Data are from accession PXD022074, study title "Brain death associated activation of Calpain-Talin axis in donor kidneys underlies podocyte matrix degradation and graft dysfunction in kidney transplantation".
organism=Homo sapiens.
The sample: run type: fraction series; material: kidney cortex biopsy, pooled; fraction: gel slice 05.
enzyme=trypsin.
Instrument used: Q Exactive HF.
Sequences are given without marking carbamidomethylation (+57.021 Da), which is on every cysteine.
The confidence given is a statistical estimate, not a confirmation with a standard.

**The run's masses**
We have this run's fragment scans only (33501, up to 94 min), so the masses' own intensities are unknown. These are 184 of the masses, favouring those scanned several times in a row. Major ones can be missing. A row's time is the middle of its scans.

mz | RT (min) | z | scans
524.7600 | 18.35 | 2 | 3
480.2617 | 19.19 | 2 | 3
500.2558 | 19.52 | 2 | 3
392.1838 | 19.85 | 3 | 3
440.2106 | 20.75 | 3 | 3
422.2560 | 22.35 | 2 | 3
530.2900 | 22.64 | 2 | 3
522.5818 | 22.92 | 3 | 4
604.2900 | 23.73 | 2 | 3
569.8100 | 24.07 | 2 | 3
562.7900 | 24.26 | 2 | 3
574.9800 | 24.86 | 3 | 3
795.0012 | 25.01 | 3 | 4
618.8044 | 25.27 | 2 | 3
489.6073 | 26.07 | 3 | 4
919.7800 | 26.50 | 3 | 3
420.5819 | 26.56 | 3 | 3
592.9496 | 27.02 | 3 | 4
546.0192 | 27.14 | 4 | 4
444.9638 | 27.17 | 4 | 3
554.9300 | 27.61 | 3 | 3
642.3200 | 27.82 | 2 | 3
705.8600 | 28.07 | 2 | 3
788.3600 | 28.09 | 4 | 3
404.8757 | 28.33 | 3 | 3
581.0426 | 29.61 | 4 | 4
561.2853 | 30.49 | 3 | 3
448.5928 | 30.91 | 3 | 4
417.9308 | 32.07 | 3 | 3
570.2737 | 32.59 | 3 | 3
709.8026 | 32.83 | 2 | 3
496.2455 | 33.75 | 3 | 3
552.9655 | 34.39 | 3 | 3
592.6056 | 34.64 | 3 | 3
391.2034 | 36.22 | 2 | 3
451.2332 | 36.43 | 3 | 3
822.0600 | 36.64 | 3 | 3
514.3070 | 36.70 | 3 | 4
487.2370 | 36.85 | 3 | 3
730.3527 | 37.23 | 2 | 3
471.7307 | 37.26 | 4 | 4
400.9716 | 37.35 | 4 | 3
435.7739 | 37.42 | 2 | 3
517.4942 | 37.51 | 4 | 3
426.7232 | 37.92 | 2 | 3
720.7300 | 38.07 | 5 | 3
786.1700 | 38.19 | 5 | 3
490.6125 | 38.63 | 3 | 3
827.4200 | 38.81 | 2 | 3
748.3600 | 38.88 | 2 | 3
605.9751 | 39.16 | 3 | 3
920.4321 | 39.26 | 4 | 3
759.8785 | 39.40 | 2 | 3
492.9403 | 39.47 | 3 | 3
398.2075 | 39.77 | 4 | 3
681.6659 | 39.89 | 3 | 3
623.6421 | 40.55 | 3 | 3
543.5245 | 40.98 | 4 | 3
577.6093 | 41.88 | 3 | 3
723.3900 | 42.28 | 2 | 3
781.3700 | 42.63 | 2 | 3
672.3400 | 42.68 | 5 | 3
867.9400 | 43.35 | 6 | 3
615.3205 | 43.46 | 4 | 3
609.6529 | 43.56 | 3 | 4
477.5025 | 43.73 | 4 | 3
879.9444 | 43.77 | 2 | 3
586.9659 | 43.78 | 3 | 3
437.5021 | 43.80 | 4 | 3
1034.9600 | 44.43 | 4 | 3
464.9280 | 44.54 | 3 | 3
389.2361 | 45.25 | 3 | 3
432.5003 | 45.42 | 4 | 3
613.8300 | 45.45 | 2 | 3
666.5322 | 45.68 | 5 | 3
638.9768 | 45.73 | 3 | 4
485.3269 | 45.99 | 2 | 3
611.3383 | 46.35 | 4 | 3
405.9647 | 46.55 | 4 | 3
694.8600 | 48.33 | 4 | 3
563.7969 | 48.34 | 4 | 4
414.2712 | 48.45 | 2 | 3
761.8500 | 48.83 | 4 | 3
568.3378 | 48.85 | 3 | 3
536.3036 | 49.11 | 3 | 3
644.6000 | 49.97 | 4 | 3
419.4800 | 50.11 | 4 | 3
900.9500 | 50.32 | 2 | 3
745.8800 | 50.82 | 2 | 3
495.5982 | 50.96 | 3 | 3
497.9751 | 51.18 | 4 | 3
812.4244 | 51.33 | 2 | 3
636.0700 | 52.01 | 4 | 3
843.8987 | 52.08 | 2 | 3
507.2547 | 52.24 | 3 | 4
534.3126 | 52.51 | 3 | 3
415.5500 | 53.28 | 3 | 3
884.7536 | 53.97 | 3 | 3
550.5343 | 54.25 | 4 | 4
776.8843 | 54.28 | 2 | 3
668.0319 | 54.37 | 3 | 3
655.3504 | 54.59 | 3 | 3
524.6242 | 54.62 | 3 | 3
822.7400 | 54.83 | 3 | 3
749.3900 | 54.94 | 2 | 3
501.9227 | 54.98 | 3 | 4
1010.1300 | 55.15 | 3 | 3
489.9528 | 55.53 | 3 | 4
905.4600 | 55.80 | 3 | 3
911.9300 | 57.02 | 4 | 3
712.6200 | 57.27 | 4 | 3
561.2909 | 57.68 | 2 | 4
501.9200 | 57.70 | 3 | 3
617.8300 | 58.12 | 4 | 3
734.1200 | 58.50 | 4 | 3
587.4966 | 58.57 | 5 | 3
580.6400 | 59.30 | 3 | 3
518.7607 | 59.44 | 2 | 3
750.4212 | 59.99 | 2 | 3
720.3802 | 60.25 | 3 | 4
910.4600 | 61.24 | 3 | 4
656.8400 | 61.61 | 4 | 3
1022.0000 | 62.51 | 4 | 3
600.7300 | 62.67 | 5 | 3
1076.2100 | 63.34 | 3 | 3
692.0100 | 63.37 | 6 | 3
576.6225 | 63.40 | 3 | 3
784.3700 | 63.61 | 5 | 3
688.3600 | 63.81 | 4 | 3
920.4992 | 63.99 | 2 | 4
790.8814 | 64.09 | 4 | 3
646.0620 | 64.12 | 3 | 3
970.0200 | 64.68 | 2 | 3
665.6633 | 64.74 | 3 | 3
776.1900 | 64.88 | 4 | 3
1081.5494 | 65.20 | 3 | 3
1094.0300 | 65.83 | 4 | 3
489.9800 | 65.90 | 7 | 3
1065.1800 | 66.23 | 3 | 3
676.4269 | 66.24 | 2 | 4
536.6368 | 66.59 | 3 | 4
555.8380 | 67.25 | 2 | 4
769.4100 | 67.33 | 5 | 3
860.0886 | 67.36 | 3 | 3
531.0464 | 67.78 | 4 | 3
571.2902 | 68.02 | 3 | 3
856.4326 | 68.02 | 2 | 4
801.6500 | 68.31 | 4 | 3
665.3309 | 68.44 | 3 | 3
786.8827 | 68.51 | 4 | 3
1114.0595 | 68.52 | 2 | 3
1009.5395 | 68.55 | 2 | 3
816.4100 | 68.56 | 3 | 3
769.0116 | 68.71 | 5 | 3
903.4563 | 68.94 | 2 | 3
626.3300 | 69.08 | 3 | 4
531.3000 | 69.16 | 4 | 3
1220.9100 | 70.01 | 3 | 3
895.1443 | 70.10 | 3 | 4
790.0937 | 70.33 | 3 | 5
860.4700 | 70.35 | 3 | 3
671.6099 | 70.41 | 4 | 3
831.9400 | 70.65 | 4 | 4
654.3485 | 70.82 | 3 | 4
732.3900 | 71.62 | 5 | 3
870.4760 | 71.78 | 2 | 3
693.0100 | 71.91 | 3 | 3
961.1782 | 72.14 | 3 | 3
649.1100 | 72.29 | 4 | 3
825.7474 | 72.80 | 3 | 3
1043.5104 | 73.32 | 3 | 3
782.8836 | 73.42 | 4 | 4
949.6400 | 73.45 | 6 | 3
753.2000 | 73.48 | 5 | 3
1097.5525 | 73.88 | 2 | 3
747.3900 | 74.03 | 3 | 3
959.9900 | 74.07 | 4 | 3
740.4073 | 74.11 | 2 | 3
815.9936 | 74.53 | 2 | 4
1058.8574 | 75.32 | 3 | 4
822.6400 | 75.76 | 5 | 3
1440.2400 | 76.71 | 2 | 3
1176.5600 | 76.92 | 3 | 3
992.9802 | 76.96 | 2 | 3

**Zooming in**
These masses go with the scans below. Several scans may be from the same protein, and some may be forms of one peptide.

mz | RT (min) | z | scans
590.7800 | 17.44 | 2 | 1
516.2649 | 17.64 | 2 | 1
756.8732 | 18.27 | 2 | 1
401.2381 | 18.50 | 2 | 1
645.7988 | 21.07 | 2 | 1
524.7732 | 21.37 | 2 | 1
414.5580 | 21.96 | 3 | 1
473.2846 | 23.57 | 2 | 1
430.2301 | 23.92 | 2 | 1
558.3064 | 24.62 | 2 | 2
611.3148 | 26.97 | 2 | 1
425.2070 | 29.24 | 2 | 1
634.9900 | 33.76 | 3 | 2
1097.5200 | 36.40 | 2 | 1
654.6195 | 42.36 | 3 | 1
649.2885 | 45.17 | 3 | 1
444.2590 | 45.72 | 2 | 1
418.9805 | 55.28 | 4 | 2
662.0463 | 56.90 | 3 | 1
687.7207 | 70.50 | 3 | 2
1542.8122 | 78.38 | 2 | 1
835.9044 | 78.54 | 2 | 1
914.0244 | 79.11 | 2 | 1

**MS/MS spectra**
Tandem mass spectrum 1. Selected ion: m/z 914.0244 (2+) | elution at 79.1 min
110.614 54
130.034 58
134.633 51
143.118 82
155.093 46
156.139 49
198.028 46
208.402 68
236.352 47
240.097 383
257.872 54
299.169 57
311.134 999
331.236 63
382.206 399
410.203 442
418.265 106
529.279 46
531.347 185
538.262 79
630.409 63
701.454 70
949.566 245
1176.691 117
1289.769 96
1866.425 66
Best hit: (-17.03)-QQAVQLNIFTAVLSALK
Confidence in the match: 99%
Protein: HEAT repeat-containing protein 5B (HEATR5B, Q9P2D3)
Peaks accounted for:
110.614 54 n/a
130.034 58 n/a
134.633 51 n/a
143.118 82 n/a
155.093 46 n/a
156.139 49 n/a
198.028 46 n/a
208.402 68 n/a
236.352 47 n/a
240.097 383 b2
257.872 54 n/a
299.169 57 internal QAV
311.134 999 b3
331.236 63 y3
382.206 399 a4
410.203 442 b4
418.265 106 y4
529.279 46 n/a
531.347 185 y5
538.262 79 b5
630.409 63 y6
701.454 70 y7
949.566 245 y9
1176.691 117 y11
1289.769 96 y12
1866.425 66 n/a

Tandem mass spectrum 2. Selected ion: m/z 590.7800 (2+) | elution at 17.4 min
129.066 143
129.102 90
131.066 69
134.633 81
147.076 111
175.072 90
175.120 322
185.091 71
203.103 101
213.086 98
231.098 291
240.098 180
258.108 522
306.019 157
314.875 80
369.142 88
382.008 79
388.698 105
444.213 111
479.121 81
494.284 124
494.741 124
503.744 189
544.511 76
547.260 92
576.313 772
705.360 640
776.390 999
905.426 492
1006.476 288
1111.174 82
Best hit: SSTEAEGSKER
Confidence in the match: 90%
Protein: Alsin (ALS2, Q96Q42)
Peaks accounted for:
129.066 143 n/a
129.102 90 n/a
131.066 69 n/a
134.633 81 n/a
147.076 111 a2
175.072 90 b2
175.120 322 y1
185.091 71 n/a
203.103 101 internal TE-CO
213.086 98 internal TE-H2O
231.098 291 internal TE
240.098 180 n/a
258.108 522 b3-H2O
306.019 157 n/a
314.875 80 n/a
369.142 88 n/a
382.008 79 n/a
388.698 105 y7²⁺
444.213 111 y8-H2O²⁺
479.121 81 n/a
494.284 124 n/a
494.741 124 y9-H2O²⁺
503.744 189 y9²⁺
544.511 76 n/a
547.260 92 y10²⁺
576.313 772 y5
705.360 640 y6
776.390 999 y7
905.426 492 y8
1006.476 288 y9
1111.174 82 n/a

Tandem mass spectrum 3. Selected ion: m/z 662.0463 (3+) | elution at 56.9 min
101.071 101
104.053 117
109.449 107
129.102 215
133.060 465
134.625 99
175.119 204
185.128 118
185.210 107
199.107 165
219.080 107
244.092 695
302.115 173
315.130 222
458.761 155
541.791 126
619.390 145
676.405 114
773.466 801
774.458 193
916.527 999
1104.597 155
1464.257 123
Best hit: DQAIALLKDKDPGAFLIR
Confidence in the match: 90%
Protein: Tensin-2 (TNS2, Q63HR2)
Peaks accounted for:
101.071 101 immonium Q
104.053 117 n/a
109.449 107 n/a
129.102 215 n/a
133.060 465 n/a
134.625 99 n/a
175.119 204 y1
185.128 118 n/a
185.210 107 n/a
199.107 165 n/a
219.080 107 n/a
244.092 695 b2
302.115 173 n/a
315.130 222 b3
458.761 155 n/a
541.791 126 n/a
619.390 145 y5
676.405 114 n/a
773.466 801 y7
774.458 193 n/a
916.527 999 n/a
1104.597 155 n/a
1464.257 123 n/a

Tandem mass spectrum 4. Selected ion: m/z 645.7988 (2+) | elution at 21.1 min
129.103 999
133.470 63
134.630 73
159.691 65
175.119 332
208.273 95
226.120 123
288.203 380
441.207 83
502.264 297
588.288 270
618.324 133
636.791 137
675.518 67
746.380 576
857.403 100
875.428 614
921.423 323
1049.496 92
Best hit: DGDKEQNSELR
Confidence in the match: 99%
Protein: Periplakin (PPL, O60437)
Peaks accounted for:
129.103 999 n/a
133.470 63 n/a
134.630 73 n/a
159.691 65 n/a
175.119 332 y1
208.273 95 n/a
226.120 123 n/a
288.203 380 y2
441.207 83 n/a
502.264 297 y8²⁺
588.288 270 y10²⁺
618.324 133 y5
636.791 137 prec-H2O²⁺
675.518 67 n/a
746.380 576 y6
857.403 100 n/a
875.428 614 y7
921.423 323 n/a
1049.496 92 n/a

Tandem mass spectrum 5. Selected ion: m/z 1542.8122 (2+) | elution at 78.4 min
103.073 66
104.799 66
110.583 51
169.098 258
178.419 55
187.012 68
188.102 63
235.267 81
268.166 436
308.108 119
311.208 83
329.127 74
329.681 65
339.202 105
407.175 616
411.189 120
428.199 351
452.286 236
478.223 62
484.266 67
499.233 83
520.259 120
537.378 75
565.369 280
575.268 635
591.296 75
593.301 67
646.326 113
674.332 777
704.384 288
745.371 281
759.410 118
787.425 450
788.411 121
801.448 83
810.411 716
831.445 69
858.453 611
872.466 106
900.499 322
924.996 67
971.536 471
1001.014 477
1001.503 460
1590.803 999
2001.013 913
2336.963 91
Best hit: LIAPAVCFVIPPTDPEALALADSLGSQYR
Confidence in the match: 60%
Other candidates: another sequence or form (prob. 40%)
Protein: Periplakin (PPL, O60437), if the peptide is right
Peaks accounted for:
103.073 66 n/a
104.799 66 n/a
110.583 51 n/a
169.098 258 n/a
178.419 55 n/a
187.012 68 n/a
188.102 63 n/a
235.267 81 n/a
268.166 436 internal PAV
308.108 119 n/a
311.208 83 n/a
329.127 74 n/a
329.681 65 n/a
339.202 105 internal APAV
407.175 616 internal VCF
411.189 120 internal PPTD
428.199 351 n/a
452.286 236 n/a
478.223 62 n/a
484.266 67 n/a
499.233 83 n/a
520.259 120 internal CFVI
537.378 75 a6
565.369 280 b6
575.268 635 n/a
591.296 75 n/a
593.301 67 n/a
646.326 113 n/a
674.332 777 internal PAVCFV
704.384 288 n/a
745.371 281 n/a
759.410 118 n/a
787.425 450 n/a
788.411 121 n/a
801.448 83 n/a
810.411 716 y7
831.445 69 n/a
858.453 611 n/a
872.466 106 b8
900.499 322 n/a
924.996 67 n/a
971.536 471 b9
1001.014 477 y19²⁺
1001.503 460 n/a
1590.803 999 y15
2001.013 913 y19
2336.963 91 n/a

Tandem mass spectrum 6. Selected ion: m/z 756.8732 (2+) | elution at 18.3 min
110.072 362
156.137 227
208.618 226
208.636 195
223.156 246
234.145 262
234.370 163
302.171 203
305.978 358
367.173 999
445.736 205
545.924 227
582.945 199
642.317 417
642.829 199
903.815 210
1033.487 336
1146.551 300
Best hit: TQHIGNQEENKSK
Confidence in the match: 90%
Protein: Receptor-type tyrosine-protein phosphatase C (PTPRC, P08575)
Peaks accounted for:
110.072 362 immonium H
156.137 227 n/a
208.618 226 n/a
208.636 195 n/a
223.156 246 n/a
234.145 262 y2
234.370 163 n/a
302.171 203 n/a
305.978 358 n/a
367.173 999 b3
445.736 205 n/a
545.924 227 n/a
582.945 199 n/a
642.317 417 y11²⁺
642.829 199 n/a
903.815 210 n/a
1033.487 336 y9
1146.551 300 n/a

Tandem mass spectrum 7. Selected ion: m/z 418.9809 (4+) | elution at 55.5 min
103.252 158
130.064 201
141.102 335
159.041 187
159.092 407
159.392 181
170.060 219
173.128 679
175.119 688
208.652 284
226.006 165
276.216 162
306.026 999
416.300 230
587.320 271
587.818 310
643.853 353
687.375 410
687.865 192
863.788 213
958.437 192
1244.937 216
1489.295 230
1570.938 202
Best hit: LWSLERELDDLKR
Confidence in the match: 90%
Protein: Periplakin (PPL, O60437)
Peaks accounted for:
103.252 158 n/a
130.064 201 n/a
141.102 335 n/a
159.041 187 n/a
159.092 407 immonium W
159.392 181 n/a
170.060 219 n/a
173.128 679 n/a
175.119 688 y1
208.652 284 y3²⁺
226.006 165 n/a
276.216 162 n/a
306.026 999 n/a
416.300 230 y3
587.320 271 y9²⁺
587.818 310 y9²⁺ isotope
643.853 353 y10²⁺
687.375 410 y11²⁺
687.865 192 n/a
863.788 213 n/a
958.437 192 n/a
1244.937 216 n/a
1489.295 230 n/a
1570.938 202 n/a

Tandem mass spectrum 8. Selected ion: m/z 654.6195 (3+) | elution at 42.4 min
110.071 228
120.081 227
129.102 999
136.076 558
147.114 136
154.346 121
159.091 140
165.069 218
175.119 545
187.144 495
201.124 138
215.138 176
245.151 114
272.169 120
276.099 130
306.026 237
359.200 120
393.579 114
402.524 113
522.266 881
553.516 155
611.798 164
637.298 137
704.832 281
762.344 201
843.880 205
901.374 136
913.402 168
Best hit: M(+15.99)QYDWSDRNLDYPSR
Confidence in the match: 99%
Protein: Periplakin (PPL, O60437)
Peaks accounted for:
110.071 228 n/a
120.081 227 n/a
129.102 999 n/a
136.076 558 immonium Y
147.114 136 n/a
154.346 121 n/a
159.091 140 immonium W
165.069 218 n/a
175.119 545 y1
187.144 495 n/a
201.124 138 n/a
215.138 176 n/a
245.151 114 n/a
272.169 120 n/a
276.099 130 b2
306.026 237 n/a
359.200 120 y3
393.579 114 n/a
402.524 113 n/a
522.266 881 y4
553.516 155 n/a
611.798 164 y10²⁺
637.298 137 y5
704.832 281 y11²⁺
762.344 201 y12²⁺
843.880 205 y13²⁺
901.374 136 n/a
913.402 168 n/a

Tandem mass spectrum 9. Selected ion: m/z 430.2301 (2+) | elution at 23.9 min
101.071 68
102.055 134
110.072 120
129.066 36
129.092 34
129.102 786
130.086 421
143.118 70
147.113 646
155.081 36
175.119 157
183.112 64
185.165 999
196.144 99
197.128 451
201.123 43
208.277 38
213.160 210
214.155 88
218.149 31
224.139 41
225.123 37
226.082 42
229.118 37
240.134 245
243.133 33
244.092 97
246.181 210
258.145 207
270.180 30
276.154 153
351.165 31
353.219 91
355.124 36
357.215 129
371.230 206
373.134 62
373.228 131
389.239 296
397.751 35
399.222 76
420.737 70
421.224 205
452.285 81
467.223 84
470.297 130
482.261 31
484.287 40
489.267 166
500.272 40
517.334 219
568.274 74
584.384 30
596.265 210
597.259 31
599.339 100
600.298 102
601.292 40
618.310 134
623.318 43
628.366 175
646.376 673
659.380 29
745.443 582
Best hit: QLENEVK
Confidence in the match: 98%
Protein: Periplakin (PPL, O60437)
Peaks accounted for:
101.071 68 a1
102.055 134 immonium E
110.072 120 n/a
129.066 36 n/a
129.092 34 n/a
129.102 786 y1-H2O
130.086 421 y1-NH3
143.118 70 n/a
147.113 646 y1
155.081 36 n/a
175.119 157 n/a
183.112 64 n/a
185.165 999 n/a
196.144 99 n/a
197.128 451 n/a
201.123 43 n/a
208.277 38 n/a
213.160 210 n/a
214.155 88 a2
218.149 31 n/a
224.139 41 b2-H2O
225.123 37 b2-NH3
226.082 42 n/a
229.118 37 n/a
240.134 245 n/a
243.133 33 n/a
244.092 97 n/a
246.181 210 y2
258.145 207 n/a
270.180 30 n/a
276.154 153 n/a
351.165 31 n/a
353.219 91 n/a
355.124 36 internal ENE-H2O
357.215 129 y3-H2O
371.230 206 n/a
373.134 62 internal ENE
373.228 131 n/a
389.239 296 n/a
397.751 35 n/a
399.222 76 n/a
420.737 70 n/a
421.224 205 prec-H2O²⁺
452.285 81 n/a
467.223 84 b4-H2O
470.297 130 n/a
482.261 31 n/a
484.287 40 n/a
489.267 166 y4
500.272 40 n/a
517.334 219 n/a
568.274 74 n/a
584.384 30 n/a
596.265 210 b5-H2O
597.259 31 b5-NH3
599.339 100 n/a
600.298 102 y5-H2O
601.292 40 y5-NH3
618.310 134 y5
623.318 43 n/a
628.366 175 n/a
646.376 673 n/a
659.380 29 n/a
745.443 582 n/a
Further peaks fit a co-eluting peptide: IVEKLEK/2 at m/z 429.77, with 213.160 = b2, 276.154 = y2, 389.239 = y3, 470.297 = b4, 517.334 = y4, 646.376 = y5, 745.443 = y6

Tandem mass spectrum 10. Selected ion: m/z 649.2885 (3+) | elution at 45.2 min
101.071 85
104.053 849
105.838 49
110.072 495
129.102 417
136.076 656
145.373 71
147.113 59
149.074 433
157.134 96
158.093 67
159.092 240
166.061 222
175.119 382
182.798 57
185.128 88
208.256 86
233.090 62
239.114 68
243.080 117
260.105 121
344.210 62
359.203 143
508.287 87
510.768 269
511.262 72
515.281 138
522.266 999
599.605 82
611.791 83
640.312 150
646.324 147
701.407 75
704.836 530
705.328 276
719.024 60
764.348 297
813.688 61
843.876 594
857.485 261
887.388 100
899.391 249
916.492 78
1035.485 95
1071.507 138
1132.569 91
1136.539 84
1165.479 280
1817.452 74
Against scan 8, this peptide measures about 15.99 Da lighter. Recurring here: scan 8's y1, y3, y4, y10²⁺, y11²⁺ and y13²⁺. Moved by the same mass: scan 8's b2 to 260.105.
Best hit: MQYDWSDRNLDYPSR
Confidence in the match: 99%
Protein: Periplakin (PPL, O60437)
Peaks accounted for:
101.071 85 immonium Q
104.053 849 immonium M
105.838 49 n/a
110.072 495 n/a
129.102 417 n/a
136.076 656 immonium Y
145.373 71 n/a
147.113 59 n/a
149.074 433 n/a
157.134 96 n/a
158.093 67 y1-NH3
159.092 240 immonium W
166.061 222 n/a
175.119 382 y1
182.798 57 n/a
185.128 88 n/a
208.256 86 n/a
233.090 62 n/a
239.114 68 n/a
243.080 117 b2-NH3
260.105 121 b2
344.210 62 n/a
359.203 143 y3
508.287 87 n/a
510.768 269 y8²⁺
511.262 72 n/a
515.281 138 n/a
522.266 999 y4
599.605 82 n/a
611.791 83 y10²⁺
640.312 150 n/a
646.324 147 n/a
701.407 75 n/a
704.836 530 y11²⁺
705.328 276 n/a
719.024 60 n/a
764.348 297 n/a
813.688 61 n/a
843.876 594 y13²⁺
857.485 261 n/a
887.388 100 n/a
899.391 249 y14-NH3²⁺
916.492 78 n/a
1035.485 95 n/a
1071.507 138 n/a
1132.569 91 n/a
1136.539 84 n/a
1165.479 280 n/a
1817.452 74 n/a

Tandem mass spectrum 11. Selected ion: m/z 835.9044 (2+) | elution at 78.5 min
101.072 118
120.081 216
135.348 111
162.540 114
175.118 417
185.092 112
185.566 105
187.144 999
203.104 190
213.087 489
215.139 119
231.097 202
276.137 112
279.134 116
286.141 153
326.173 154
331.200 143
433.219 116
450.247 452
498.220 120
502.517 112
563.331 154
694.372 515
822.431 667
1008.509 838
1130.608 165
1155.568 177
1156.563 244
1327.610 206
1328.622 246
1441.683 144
Best hit: ETIGDFWQMIFQR
Confidence in the match: 99%
Protein: Receptor-type tyrosine-protein phosphatase C (PTPRC, P08575)
Peaks accounted for:
101.072 118 immonium Q
120.081 216 immonium F
135.348 111 n/a
162.540 114 n/a
175.118 417 y1
185.092 112 n/a
185.566 105 n/a
187.144 999 internal TI-CO
203.104 190 a2
213.087 489 b2-H2O
215.139 119 internal TI
231.097 202 b2
276.137 112 internal FQ
279.134 116 n/a
286.141 153 internal IGD
326.173 154 b3-H2O
331.200 143 n/a
433.219 116 y3-NH3
450.247 452 y3
498.220 120 b5-H2O
502.517 112 n/a
563.331 154 y4
694.372 515 y5
822.431 667 y6
1008.509 838 y7
1130.608 165 n/a
1155.568 177 y8
1156.563 244 y8 isotope
1327.610 206 n/a
1328.622 246 n/a
1441.683 144 n/a

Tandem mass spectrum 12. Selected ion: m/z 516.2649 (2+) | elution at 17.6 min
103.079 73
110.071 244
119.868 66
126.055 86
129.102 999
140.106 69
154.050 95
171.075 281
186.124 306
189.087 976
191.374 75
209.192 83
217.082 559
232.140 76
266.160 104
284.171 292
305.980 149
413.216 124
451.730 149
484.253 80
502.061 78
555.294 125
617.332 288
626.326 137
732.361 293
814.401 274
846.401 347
Best hit: GKNDGTVQGR
Confidence in the match: 90%
Protein: Dynactin subunit 1 (DCTN1, Q14203)
Peaks accounted for:
103.079 73 n/a
110.071 244 n/a
119.868 66 n/a
126.055 86 n/a
129.102 999 n/a
140.106 69 n/a
154.050 95 n/a
171.075 281 n/a
186.124 306 b2
189.087 976 n/a
191.374 75 n/a
209.192 83 n/a
217.082 559 n/a
232.140 76 y2
266.160 104 n/a
284.171 292 n/a
305.980 149 n/a
413.216 124 n/a
451.730 149 n/a
484.253 80 n/a
502.061 78 n/a
555.294 125 n/a
617.332 288 y6
626.326 137 n/a
732.361 293 y7
814.401 274 n/a
846.401 347 y8
Further peaks fit a co-eluting peptide: SESTAAAEHK/2 at m/z 515.74, with 217.082 = b2, 284.171 = y2, 413.216 = y3, 484.253 = y4, 626.326 = y6, 814.401 = y8

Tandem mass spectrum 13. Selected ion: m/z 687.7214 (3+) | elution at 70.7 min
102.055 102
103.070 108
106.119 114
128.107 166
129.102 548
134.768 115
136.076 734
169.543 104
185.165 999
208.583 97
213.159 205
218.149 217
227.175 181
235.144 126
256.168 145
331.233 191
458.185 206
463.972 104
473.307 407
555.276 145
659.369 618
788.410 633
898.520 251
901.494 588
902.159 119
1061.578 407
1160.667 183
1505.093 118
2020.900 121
Best hit: VLDSEKLLYVLEADAAIAK
Confidence in the match: 99%
Protein: Periplakin (PPL, O60437)
Peaks accounted for:
102.055 102 immonium E
103.070 108 n/a
106.119 114 n/a
128.107 166 n/a
129.102 548 y1-H2O
134.768 115 n/a
136.076 734 immonium Y
169.543 104 n/a
185.165 999 a2
208.583 97 n/a
213.159 205 b2
218.149 217 y2
227.175 181 internal LL
235.144 126 n/a
256.168 145 n/a
331.233 191 y3
458.185 206 n/a
463.972 104 n/a
473.307 407 y5
555.276 145 n/a
659.369 618 y7
788.410 633 y8
898.520 251 b8
901.494 588 y9
902.159 119 n/a
1061.578 407 b9
1160.667 183 n/a
1505.093 118 n/a
2020.900 121 n/a

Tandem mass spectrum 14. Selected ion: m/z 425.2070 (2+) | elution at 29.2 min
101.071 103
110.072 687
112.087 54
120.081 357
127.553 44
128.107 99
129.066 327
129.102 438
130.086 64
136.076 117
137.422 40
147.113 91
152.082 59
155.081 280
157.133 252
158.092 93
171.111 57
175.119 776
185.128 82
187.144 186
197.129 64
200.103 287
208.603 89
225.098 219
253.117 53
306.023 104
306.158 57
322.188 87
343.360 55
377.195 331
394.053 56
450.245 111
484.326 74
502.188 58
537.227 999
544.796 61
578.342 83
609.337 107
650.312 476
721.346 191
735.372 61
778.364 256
Best hit: AGALCAMR
Confidence in the match: 99%
Protein: HEAT repeat-containing protein 5B (HEATR5B, Q9P2D3)
Peaks accounted for:
101.071 103 a2
110.072 687 n/a
112.087 54 immonium R-NH3
120.081 357 n/a
127.553 44 n/a
128.107 99 n/a
129.066 327 b2
129.102 438 n/a
130.086 64 n/a
136.076 117 n/a
137.422 40 n/a
147.113 91 n/a
152.082 59 n/a
155.081 280 n/a
157.133 252 internal AL-CO
158.092 93 y1-NH3
171.111 57 n/a
175.119 776 y1
185.128 82 internal AL
187.144 186 n/a
197.129 64 n/a
200.103 287 b3
208.603 89 n/a
225.098 219 n/a
253.117 53 n/a
306.023 104 n/a
306.158 57 y2
322.188 87 n/a
343.360 55 n/a
377.195 331 y3
394.053 56 n/a
450.245 111 n/a
484.326 74 n/a
502.188 58 n/a
537.227 999 y4
544.796 61 n/a
578.342 83 n/a
609.337 107 n/a
650.312 476 y5
721.346 191 y6
735.372 61 n/a
778.364 256 y7

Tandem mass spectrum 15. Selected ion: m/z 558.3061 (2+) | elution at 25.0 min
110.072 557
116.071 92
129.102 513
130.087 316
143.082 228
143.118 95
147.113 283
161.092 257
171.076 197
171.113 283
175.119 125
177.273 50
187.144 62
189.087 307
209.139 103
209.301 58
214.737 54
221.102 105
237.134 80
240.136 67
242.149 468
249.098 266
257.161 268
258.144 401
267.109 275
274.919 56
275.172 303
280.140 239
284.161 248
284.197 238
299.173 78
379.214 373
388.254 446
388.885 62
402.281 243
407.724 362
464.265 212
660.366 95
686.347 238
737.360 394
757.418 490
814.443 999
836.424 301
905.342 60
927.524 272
Best hit: STLGPEEVRK
Confidence in the match: 99%
Protein: HEAT repeat-containing protein 5B (HEATR5B, Q9P2D3)
Peaks accounted for:
110.072 557 n/a
116.071 92 n/a
129.102 513 y1-H2O
130.087 316 y1-NH3
143.082 228 n/a
143.118 95 internal LG-CO
147.113 283 y1
161.092 257 a2
171.076 197 b2-H2O
171.113 283 internal LG
175.119 125 n/a
177.273 50 n/a
187.144 62 n/a
189.087 307 b2
209.139 103 n/a
209.301 58 n/a
214.737 54 n/a
221.102 105 n/a
237.134 80 n/a
240.136 67 n/a
242.149 468 n/a
249.098 266 n/a
257.161 268 n/a
258.144 401 n/a
267.109 275 n/a
274.919 56 n/a
275.172 303 n/a
280.140 239 n/a
284.161 248 b3-H2O
284.197 238 n/a
299.173 78 n/a
379.214 373 y6²⁺
388.254 446 n/a
388.885 62 n/a
402.281 243 y3
407.724 362 y7²⁺
464.265 212 y8²⁺
660.366 95 y5
686.347 238 n/a
737.360 394 n/a
757.418 490 y6
814.443 999 y7
836.424 301 n/a
905.342 60 n/a
927.524 272 y8

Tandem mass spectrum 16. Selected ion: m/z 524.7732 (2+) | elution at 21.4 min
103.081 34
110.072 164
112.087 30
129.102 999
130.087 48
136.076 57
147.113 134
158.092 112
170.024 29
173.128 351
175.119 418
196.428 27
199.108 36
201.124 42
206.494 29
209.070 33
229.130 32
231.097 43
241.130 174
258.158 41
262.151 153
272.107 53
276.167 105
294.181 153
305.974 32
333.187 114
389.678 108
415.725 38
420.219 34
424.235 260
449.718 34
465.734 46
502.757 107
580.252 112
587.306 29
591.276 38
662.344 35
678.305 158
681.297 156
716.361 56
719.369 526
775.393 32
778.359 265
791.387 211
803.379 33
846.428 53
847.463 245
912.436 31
Best hit: TRLSEESAR
Confidence in the match: 99%
Protein: HEAT repeat-containing protein 5B (HEATR5B, Q9P2D3)
Peaks accounted for:
103.081 34 n/a
110.072 164 n/a
112.087 30 immonium R-NH3
129.102 999 n/a
130.087 48 n/a
136.076 57 n/a
147.113 134 n/a
158.092 112 y1-NH3
170.024 29 n/a
173.128 351 n/a
175.119 418 y1
196.428 27 n/a
199.108 36 n/a
201.124 42 n/a
206.494 29 n/a
209.070 33 n/a
229.130 32 y2-NH3
231.097 43 n/a
241.130 174 b2-NH3
258.158 41 b2
262.151 153 n/a
272.107 53 n/a
276.167 105 n/a
294.181 153 n/a
305.974 32 n/a
333.187 114 y3
389.678 108 n/a
415.725 38 n/a
420.219 34 n/a
424.235 260 n/a
449.718 34 n/a
465.734 46 y8-NH3²⁺
502.757 107 n/a
580.252 112 n/a
587.306 29 b5
591.276 38 y5
662.344 35 n/a
678.305 158 y6
681.297 156 n/a
716.361 56 b6
719.369 526 n/a
775.393 32 a7
778.359 265 n/a
791.387 211 y7
803.379 33 b7
846.428 53 n/a
847.463 245 n/a
912.436 31 n/a

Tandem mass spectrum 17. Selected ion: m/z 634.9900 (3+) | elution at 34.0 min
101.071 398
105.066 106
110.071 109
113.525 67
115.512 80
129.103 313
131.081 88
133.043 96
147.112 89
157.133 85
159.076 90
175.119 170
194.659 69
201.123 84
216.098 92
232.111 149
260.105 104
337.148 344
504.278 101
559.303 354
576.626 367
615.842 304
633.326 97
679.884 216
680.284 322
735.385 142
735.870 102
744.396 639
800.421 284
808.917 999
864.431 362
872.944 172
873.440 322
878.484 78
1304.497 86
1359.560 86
Best hit: ASQEEQIARKEEELSR
Confidence in the match: 99%
Protein: Periplakin (PPL, O60437)
Peaks accounted for:
101.071 398 immonium Q
105.066 106 n/a
110.071 109 n/a
113.525 67 n/a
115.512 80 n/a
129.103 313 n/a
131.081 88 a2
133.043 96 n/a
147.112 89 n/a
157.133 85 n/a
159.076 90 b2
175.119 170 y1
194.659 69 n/a
201.123 84 internal LS
216.098 92 internal SQ
232.111 149 n/a
260.105 104 n/a
337.148 344 n/a
504.278 101 y4
559.303 354 y9²⁺
576.626 367 n/a
615.842 304 y10²⁺
633.326 97 y5
679.884 216 n/a
680.284 322 n/a
735.385 142 y12-H2O²⁺
735.870 102 n/a
744.396 639 y12²⁺
800.421 284 n/a
808.917 999 y13²⁺
864.431 362 y14-NH3²⁺
872.944 172 y14²⁺
873.440 322 y7-NH3
878.484 78 n/a
1304.497 86 n/a
1359.560 86 n/a

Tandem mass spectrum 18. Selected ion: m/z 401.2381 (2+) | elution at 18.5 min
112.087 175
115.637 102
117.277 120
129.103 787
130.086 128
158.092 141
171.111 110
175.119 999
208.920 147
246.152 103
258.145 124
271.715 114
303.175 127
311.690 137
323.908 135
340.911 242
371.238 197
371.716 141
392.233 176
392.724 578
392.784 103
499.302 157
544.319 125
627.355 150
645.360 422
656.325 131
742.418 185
Best hit: KNKQAGR
Confidence in the match: 30%
Other candidates: RATGLQR (prob. 5%); another sequence or form (prob. 65%)
Another sequence also explains some of the peaks.
Protein: Jouberin (AHI1, Q8N157), if the peptide is right
Peaks accounted for under the best match:
112.087 175 immonium R-NH3
115.637 102 n/a
117.277 120 n/a
129.103 787 n/a
130.086 128 n/a
158.092 141 y1-NH3
171.111 110 n/a
175.119 999 y1
208.920 147 n/a
246.152 103 n/a
258.145 124 n/a
271.715 114 n/a
303.175 127 y3
311.690 137 n/a
323.908 135 n/a
340.911 242 n/a
371.238 197 b3
371.716 141 n/a
392.233 176 prec-H2O²⁺
392.724 578 prec-NH3²⁺
392.784 103 n/a
499.302 157 b4
544.319 125 n/a
627.355 150 b6
645.360 422 n/a
656.325 131 n/a
742.418 185 n/a

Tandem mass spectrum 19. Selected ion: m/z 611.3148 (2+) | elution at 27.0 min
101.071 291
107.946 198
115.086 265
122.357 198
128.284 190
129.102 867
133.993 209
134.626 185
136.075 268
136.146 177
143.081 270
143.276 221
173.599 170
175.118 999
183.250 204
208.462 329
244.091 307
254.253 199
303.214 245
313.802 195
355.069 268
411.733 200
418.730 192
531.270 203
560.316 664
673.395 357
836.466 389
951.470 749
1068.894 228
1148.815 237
Best hit: AAQDYLQEKR
Confidence in the match: 99%
Protein: HEAT repeat-containing protein 5B (HEATR5B, Q9P2D3)
Peaks accounted for:
101.071 291 immonium Q
107.946 198 n/a
115.086 265 a2
122.357 198 n/a
128.284 190 n/a
129.102 867 n/a
133.993 209 n/a
134.626 185 n/a
136.075 268 immonium Y
136.146 177 n/a
143.081 270 b2
143.276 221 n/a
173.599 170 n/a
175.118 999 y1
183.250 204 n/a
208.462 329 n/a
244.091 307 internal QD
254.253 199 n/a
303.214 245 y2
313.802 195 n/a
355.069 268 n/a
411.733 200 n/a
418.730 192 y6²⁺
531.270 203 y8-H2O²⁺
560.316 664 y4
673.395 357 y5
836.466 389 y6
951.470 749 n/a
1068.894 228 n/a
1148.815 237 n/a

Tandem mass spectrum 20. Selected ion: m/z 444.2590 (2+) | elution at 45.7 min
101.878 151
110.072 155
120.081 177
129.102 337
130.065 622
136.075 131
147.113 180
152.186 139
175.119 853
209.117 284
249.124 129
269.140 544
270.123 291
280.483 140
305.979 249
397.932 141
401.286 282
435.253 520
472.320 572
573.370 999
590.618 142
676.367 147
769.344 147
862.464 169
Best hit: QWTALIR
Confidence in the match: 85%
Other candidates: another sequence or form (prob. 15%)
Protein: HEAT repeat-containing protein 5B (HEATR5B, Q9P2D3)
Peaks accounted for:
101.878 151 n/a
110.072 155 n/a
120.081 177 n/a
129.102 337 n/a
130.065 622 n/a
136.075 131 n/a
147.113 180 n/a
152.186 139 n/a
175.119 853 y1
209.117 284 n/a
249.124 129 n/a
269.140 544 n/a
270.123 291 n/a
280.483 140 n/a
305.979 249 n/a
397.932 141 n/a
401.286 282 y3
435.253 520 prec-H2O²⁺
472.320 572 y4
573.370 999 y5
590.618 142 n/a
676.367 147 n/a
769.344 147 n/a
862.464 169 n/a

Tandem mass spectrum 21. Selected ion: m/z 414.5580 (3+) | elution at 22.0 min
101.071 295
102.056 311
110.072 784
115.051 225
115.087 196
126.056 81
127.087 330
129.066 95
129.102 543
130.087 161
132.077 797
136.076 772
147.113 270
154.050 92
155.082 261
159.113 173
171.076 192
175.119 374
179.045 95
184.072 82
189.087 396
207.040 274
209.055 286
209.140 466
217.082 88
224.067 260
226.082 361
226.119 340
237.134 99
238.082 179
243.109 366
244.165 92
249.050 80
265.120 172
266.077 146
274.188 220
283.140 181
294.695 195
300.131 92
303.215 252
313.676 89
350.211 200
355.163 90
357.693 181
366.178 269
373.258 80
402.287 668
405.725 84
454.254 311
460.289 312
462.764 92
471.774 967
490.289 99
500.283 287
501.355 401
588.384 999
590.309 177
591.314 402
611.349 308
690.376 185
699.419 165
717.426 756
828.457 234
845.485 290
Best hit: NQGPQESVVRK
Confidence in the match: 99%
Protein: Periplakin (PPL, O60437)
Peaks accounted for:
101.071 295 immonium Q
102.056 311 immonium E
110.072 784 n/a
115.051 225 n/a
115.087 196 n/a
126.056 81 n/a
127.087 330 n/a
129.066 95 n/a
129.102 543 y1-H2O
130.087 161 y1-NH3
132.077 797 n/a
136.076 772 n/a
147.113 270 y1
154.050 92 n/a
155.082 261 n/a
159.113 173 n/a
171.076 192 n/a
175.119 374 n/a
179.045 95 n/a
184.072 82 n/a
189.087 396 n/a
207.040 274 n/a
209.055 286 n/a
209.140 466 n/a
217.082 88 n/a
224.067 260 n/a
226.082 361 b2-NH3
226.119 340 n/a
237.134 99 n/a
238.082 179 n/a
243.109 366 b2
244.165 92 n/a
249.050 80 n/a
265.120 172 n/a
266.077 146 n/a
274.188 220 n/a
283.140 181 internal QGP
294.695 195 y5²⁺
300.131 92 b3
303.215 252 y2
313.676 89 n/a
350.211 200 y6-H2O²⁺
355.163 90 internal PQE
357.693 181 n/a
366.178 269 n/a
373.258 80 n/a
402.287 668 y3
405.725 84 n/a
454.254 311 n/a
460.289 312 n/a
462.764 92 y8-H2O²⁺
471.774 967 y8²⁺
490.289 99 n/a
500.283 287 y9²⁺
501.355 401 y4
588.384 999 y5
590.309 177 n/a
591.314 402 n/a
611.349 308 n/a
690.376 185 n/a
699.419 165 y6-H2O
717.426 756 y6
828.457 234 y7-NH3
845.485 290 y7

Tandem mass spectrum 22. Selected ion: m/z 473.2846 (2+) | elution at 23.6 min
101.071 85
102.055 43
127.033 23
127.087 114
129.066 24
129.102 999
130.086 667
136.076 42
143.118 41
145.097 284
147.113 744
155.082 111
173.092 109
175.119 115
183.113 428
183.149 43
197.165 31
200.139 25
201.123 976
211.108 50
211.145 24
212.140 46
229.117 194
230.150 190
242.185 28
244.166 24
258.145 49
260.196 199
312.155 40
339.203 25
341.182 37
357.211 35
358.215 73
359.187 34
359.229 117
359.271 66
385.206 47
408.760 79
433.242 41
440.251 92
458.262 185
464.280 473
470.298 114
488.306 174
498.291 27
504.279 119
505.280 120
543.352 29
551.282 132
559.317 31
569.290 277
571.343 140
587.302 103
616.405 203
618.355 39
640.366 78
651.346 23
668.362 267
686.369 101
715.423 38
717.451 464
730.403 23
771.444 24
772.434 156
Best hit: EVTKEVIK
Confidence in the match: 99%
Protein: Periplakin (PPL, O60437)
Peaks accounted for:
101.071 85 n/a
102.055 43 a1
127.033 23 n/a
127.087 114 n/a
129.066 24 n/a
129.102 999 y1-H2O
130.086 667 y1-NH3
136.076 42 n/a
143.118 41 n/a
145.097 284 n/a
147.113 744 y1
155.082 111 n/a
173.092 109 n/a
175.119 115 n/a
183.113 428 n/a
183.149 43 n/a
197.165 31 n/a
200.139 25 n/a
201.123 976 a2
211.108 50 b2-H2O
211.145 24 n/a
212.140 46 internal TK-H2O
229.117 194 b2
230.150 190 internal TK
242.185 28 y2-H2O
244.166 24 n/a
258.145 49 internal KE
260.196 199 y2
312.155 40 b3-H2O
339.203 25 internal KEV-H2O
341.182 37 n/a
357.211 35 internal KEV
358.215 73 n/a
359.187 34 n/a
359.229 117 y6²⁺
359.271 66 y3
385.206 47 n/a
408.760 79 y7²⁺
433.242 41 n/a
440.251 92 b4-H2O
458.262 185 b4
464.280 473 prec-H2O²⁺
470.298 114 y4-H2O
488.306 174 y4
498.291 27 n/a
504.279 119 n/a
505.280 120 n/a
543.352 29 n/a
551.282 132 n/a
559.317 31 n/a
569.290 277 b5-H2O
571.343 140 n/a
587.302 103 b5
616.405 203 y5
618.355 39 n/a
640.366 78 n/a
651.346 23 n/a
668.362 267 b6-H2O
686.369 101 b6
715.423 38 n/a
717.451 464 y6
730.403 23 n/a
771.444 24 n/a
772.434 156 n/a

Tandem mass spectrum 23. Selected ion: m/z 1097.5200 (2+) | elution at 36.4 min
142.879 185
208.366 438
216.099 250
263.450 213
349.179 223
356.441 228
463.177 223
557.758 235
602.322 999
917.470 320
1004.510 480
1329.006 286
Best hit: NTGDKESSSANVSPFAPGVSSR
Confidence in the match: 60%
Other candidates: another sequence or form (prob. 40%)
Protein: HEAT repeat-containing protein 5B (HEATR5B, Q9P2D3), if the peptide is right
Peaks accounted for:
142.879 185 n/a
208.366 438 n/a
216.099 250 b2
263.450 213 n/a
349.179 223 y3
356.441 228 n/a
463.177 223 n/a
557.758 235 n/a
602.322 999 y6
917.470 320 y9
1004.510 480 y10
1329.006 286 n/a

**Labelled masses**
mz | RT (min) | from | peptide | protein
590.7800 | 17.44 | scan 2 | SSTEAEGSKER | ALS2
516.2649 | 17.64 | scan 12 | GKNDGTVQGR | DCTN1
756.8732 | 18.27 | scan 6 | TQHIGNQEENKSK | PTPRC
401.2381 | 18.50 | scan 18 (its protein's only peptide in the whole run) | KNKQAGR (only a guess) | AHI1, if the peptide is right (rests on one peptide)
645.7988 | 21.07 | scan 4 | DGDKEQNSELR | PPL
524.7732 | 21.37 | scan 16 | TRLSEESAR | HEATR5B
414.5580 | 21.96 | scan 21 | NQGPQESVVRK | PPL
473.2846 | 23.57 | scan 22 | EVTKEVIK | PPL
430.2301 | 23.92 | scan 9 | QLENEVK | PPL
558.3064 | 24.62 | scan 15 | STLGPEEVRK | HEATR5B
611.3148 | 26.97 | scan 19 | AAQDYLQEKR | HEATR5B
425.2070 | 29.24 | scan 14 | AGALCAMR | HEATR5B
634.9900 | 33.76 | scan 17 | ASQEEQIARKEEELSR | PPL
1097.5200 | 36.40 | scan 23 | NTGDKESSSANVSPFAPGVSSR (uncertain) | HEATR5B, if the peptide is right
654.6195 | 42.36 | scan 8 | M(+15.99)QYDWSDRNLDYPSR | PPL
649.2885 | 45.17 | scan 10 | MQYDWSDRNLDYPSR | PPL
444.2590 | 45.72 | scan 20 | QWTALIR | HEATR5B
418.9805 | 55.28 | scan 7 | LWSLERELDDLKR | PPL
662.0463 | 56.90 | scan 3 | DQAIALLKDKDPGAFLIR | TNS2
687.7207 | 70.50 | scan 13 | VLDSEKLLYVLEADAAIAK | PPL
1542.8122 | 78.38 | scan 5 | LIAPAVCFVIPPTDPEALALADSLGSQYR (uncertain) | PPL, if the peptide is right
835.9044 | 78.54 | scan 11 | ETIGDFWQMIFQR | PTPRC
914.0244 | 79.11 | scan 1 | (-17.03)-QQAVQLNIFTAVLSALK | HEATR5B

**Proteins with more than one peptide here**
- Scans 1, 14, 15, 16, 19 and 20: 6 peptides of HEAT repeat-containing protein 5B (HEATR5B, Q9P2D3). These scans cover residues 612-619, 819-835, 842-851, 1671-1680, 1745-1753 and 1830-1836 of its 2071 residues. Scan 23 may belong here too.
- Scans 4, 7, 8, 9, 10, 13, 17, 21 and 22: 8 peptides of Periplakin (PPL, O60437). These scans cover residues 75-93, 185-195, 237-251, 908-914, 925-935, 1230-1237, 1330-1345 and 1612-1624 of its 1756 residues. Scan 5 may belong here too.
- Scans 6 and 11: 2 peptides of Receptor-type tyrosine-protein phosphatase C (PTPRC, P08575). These scans cover residues 959-971 and 1041-1053 of its 1306 residues.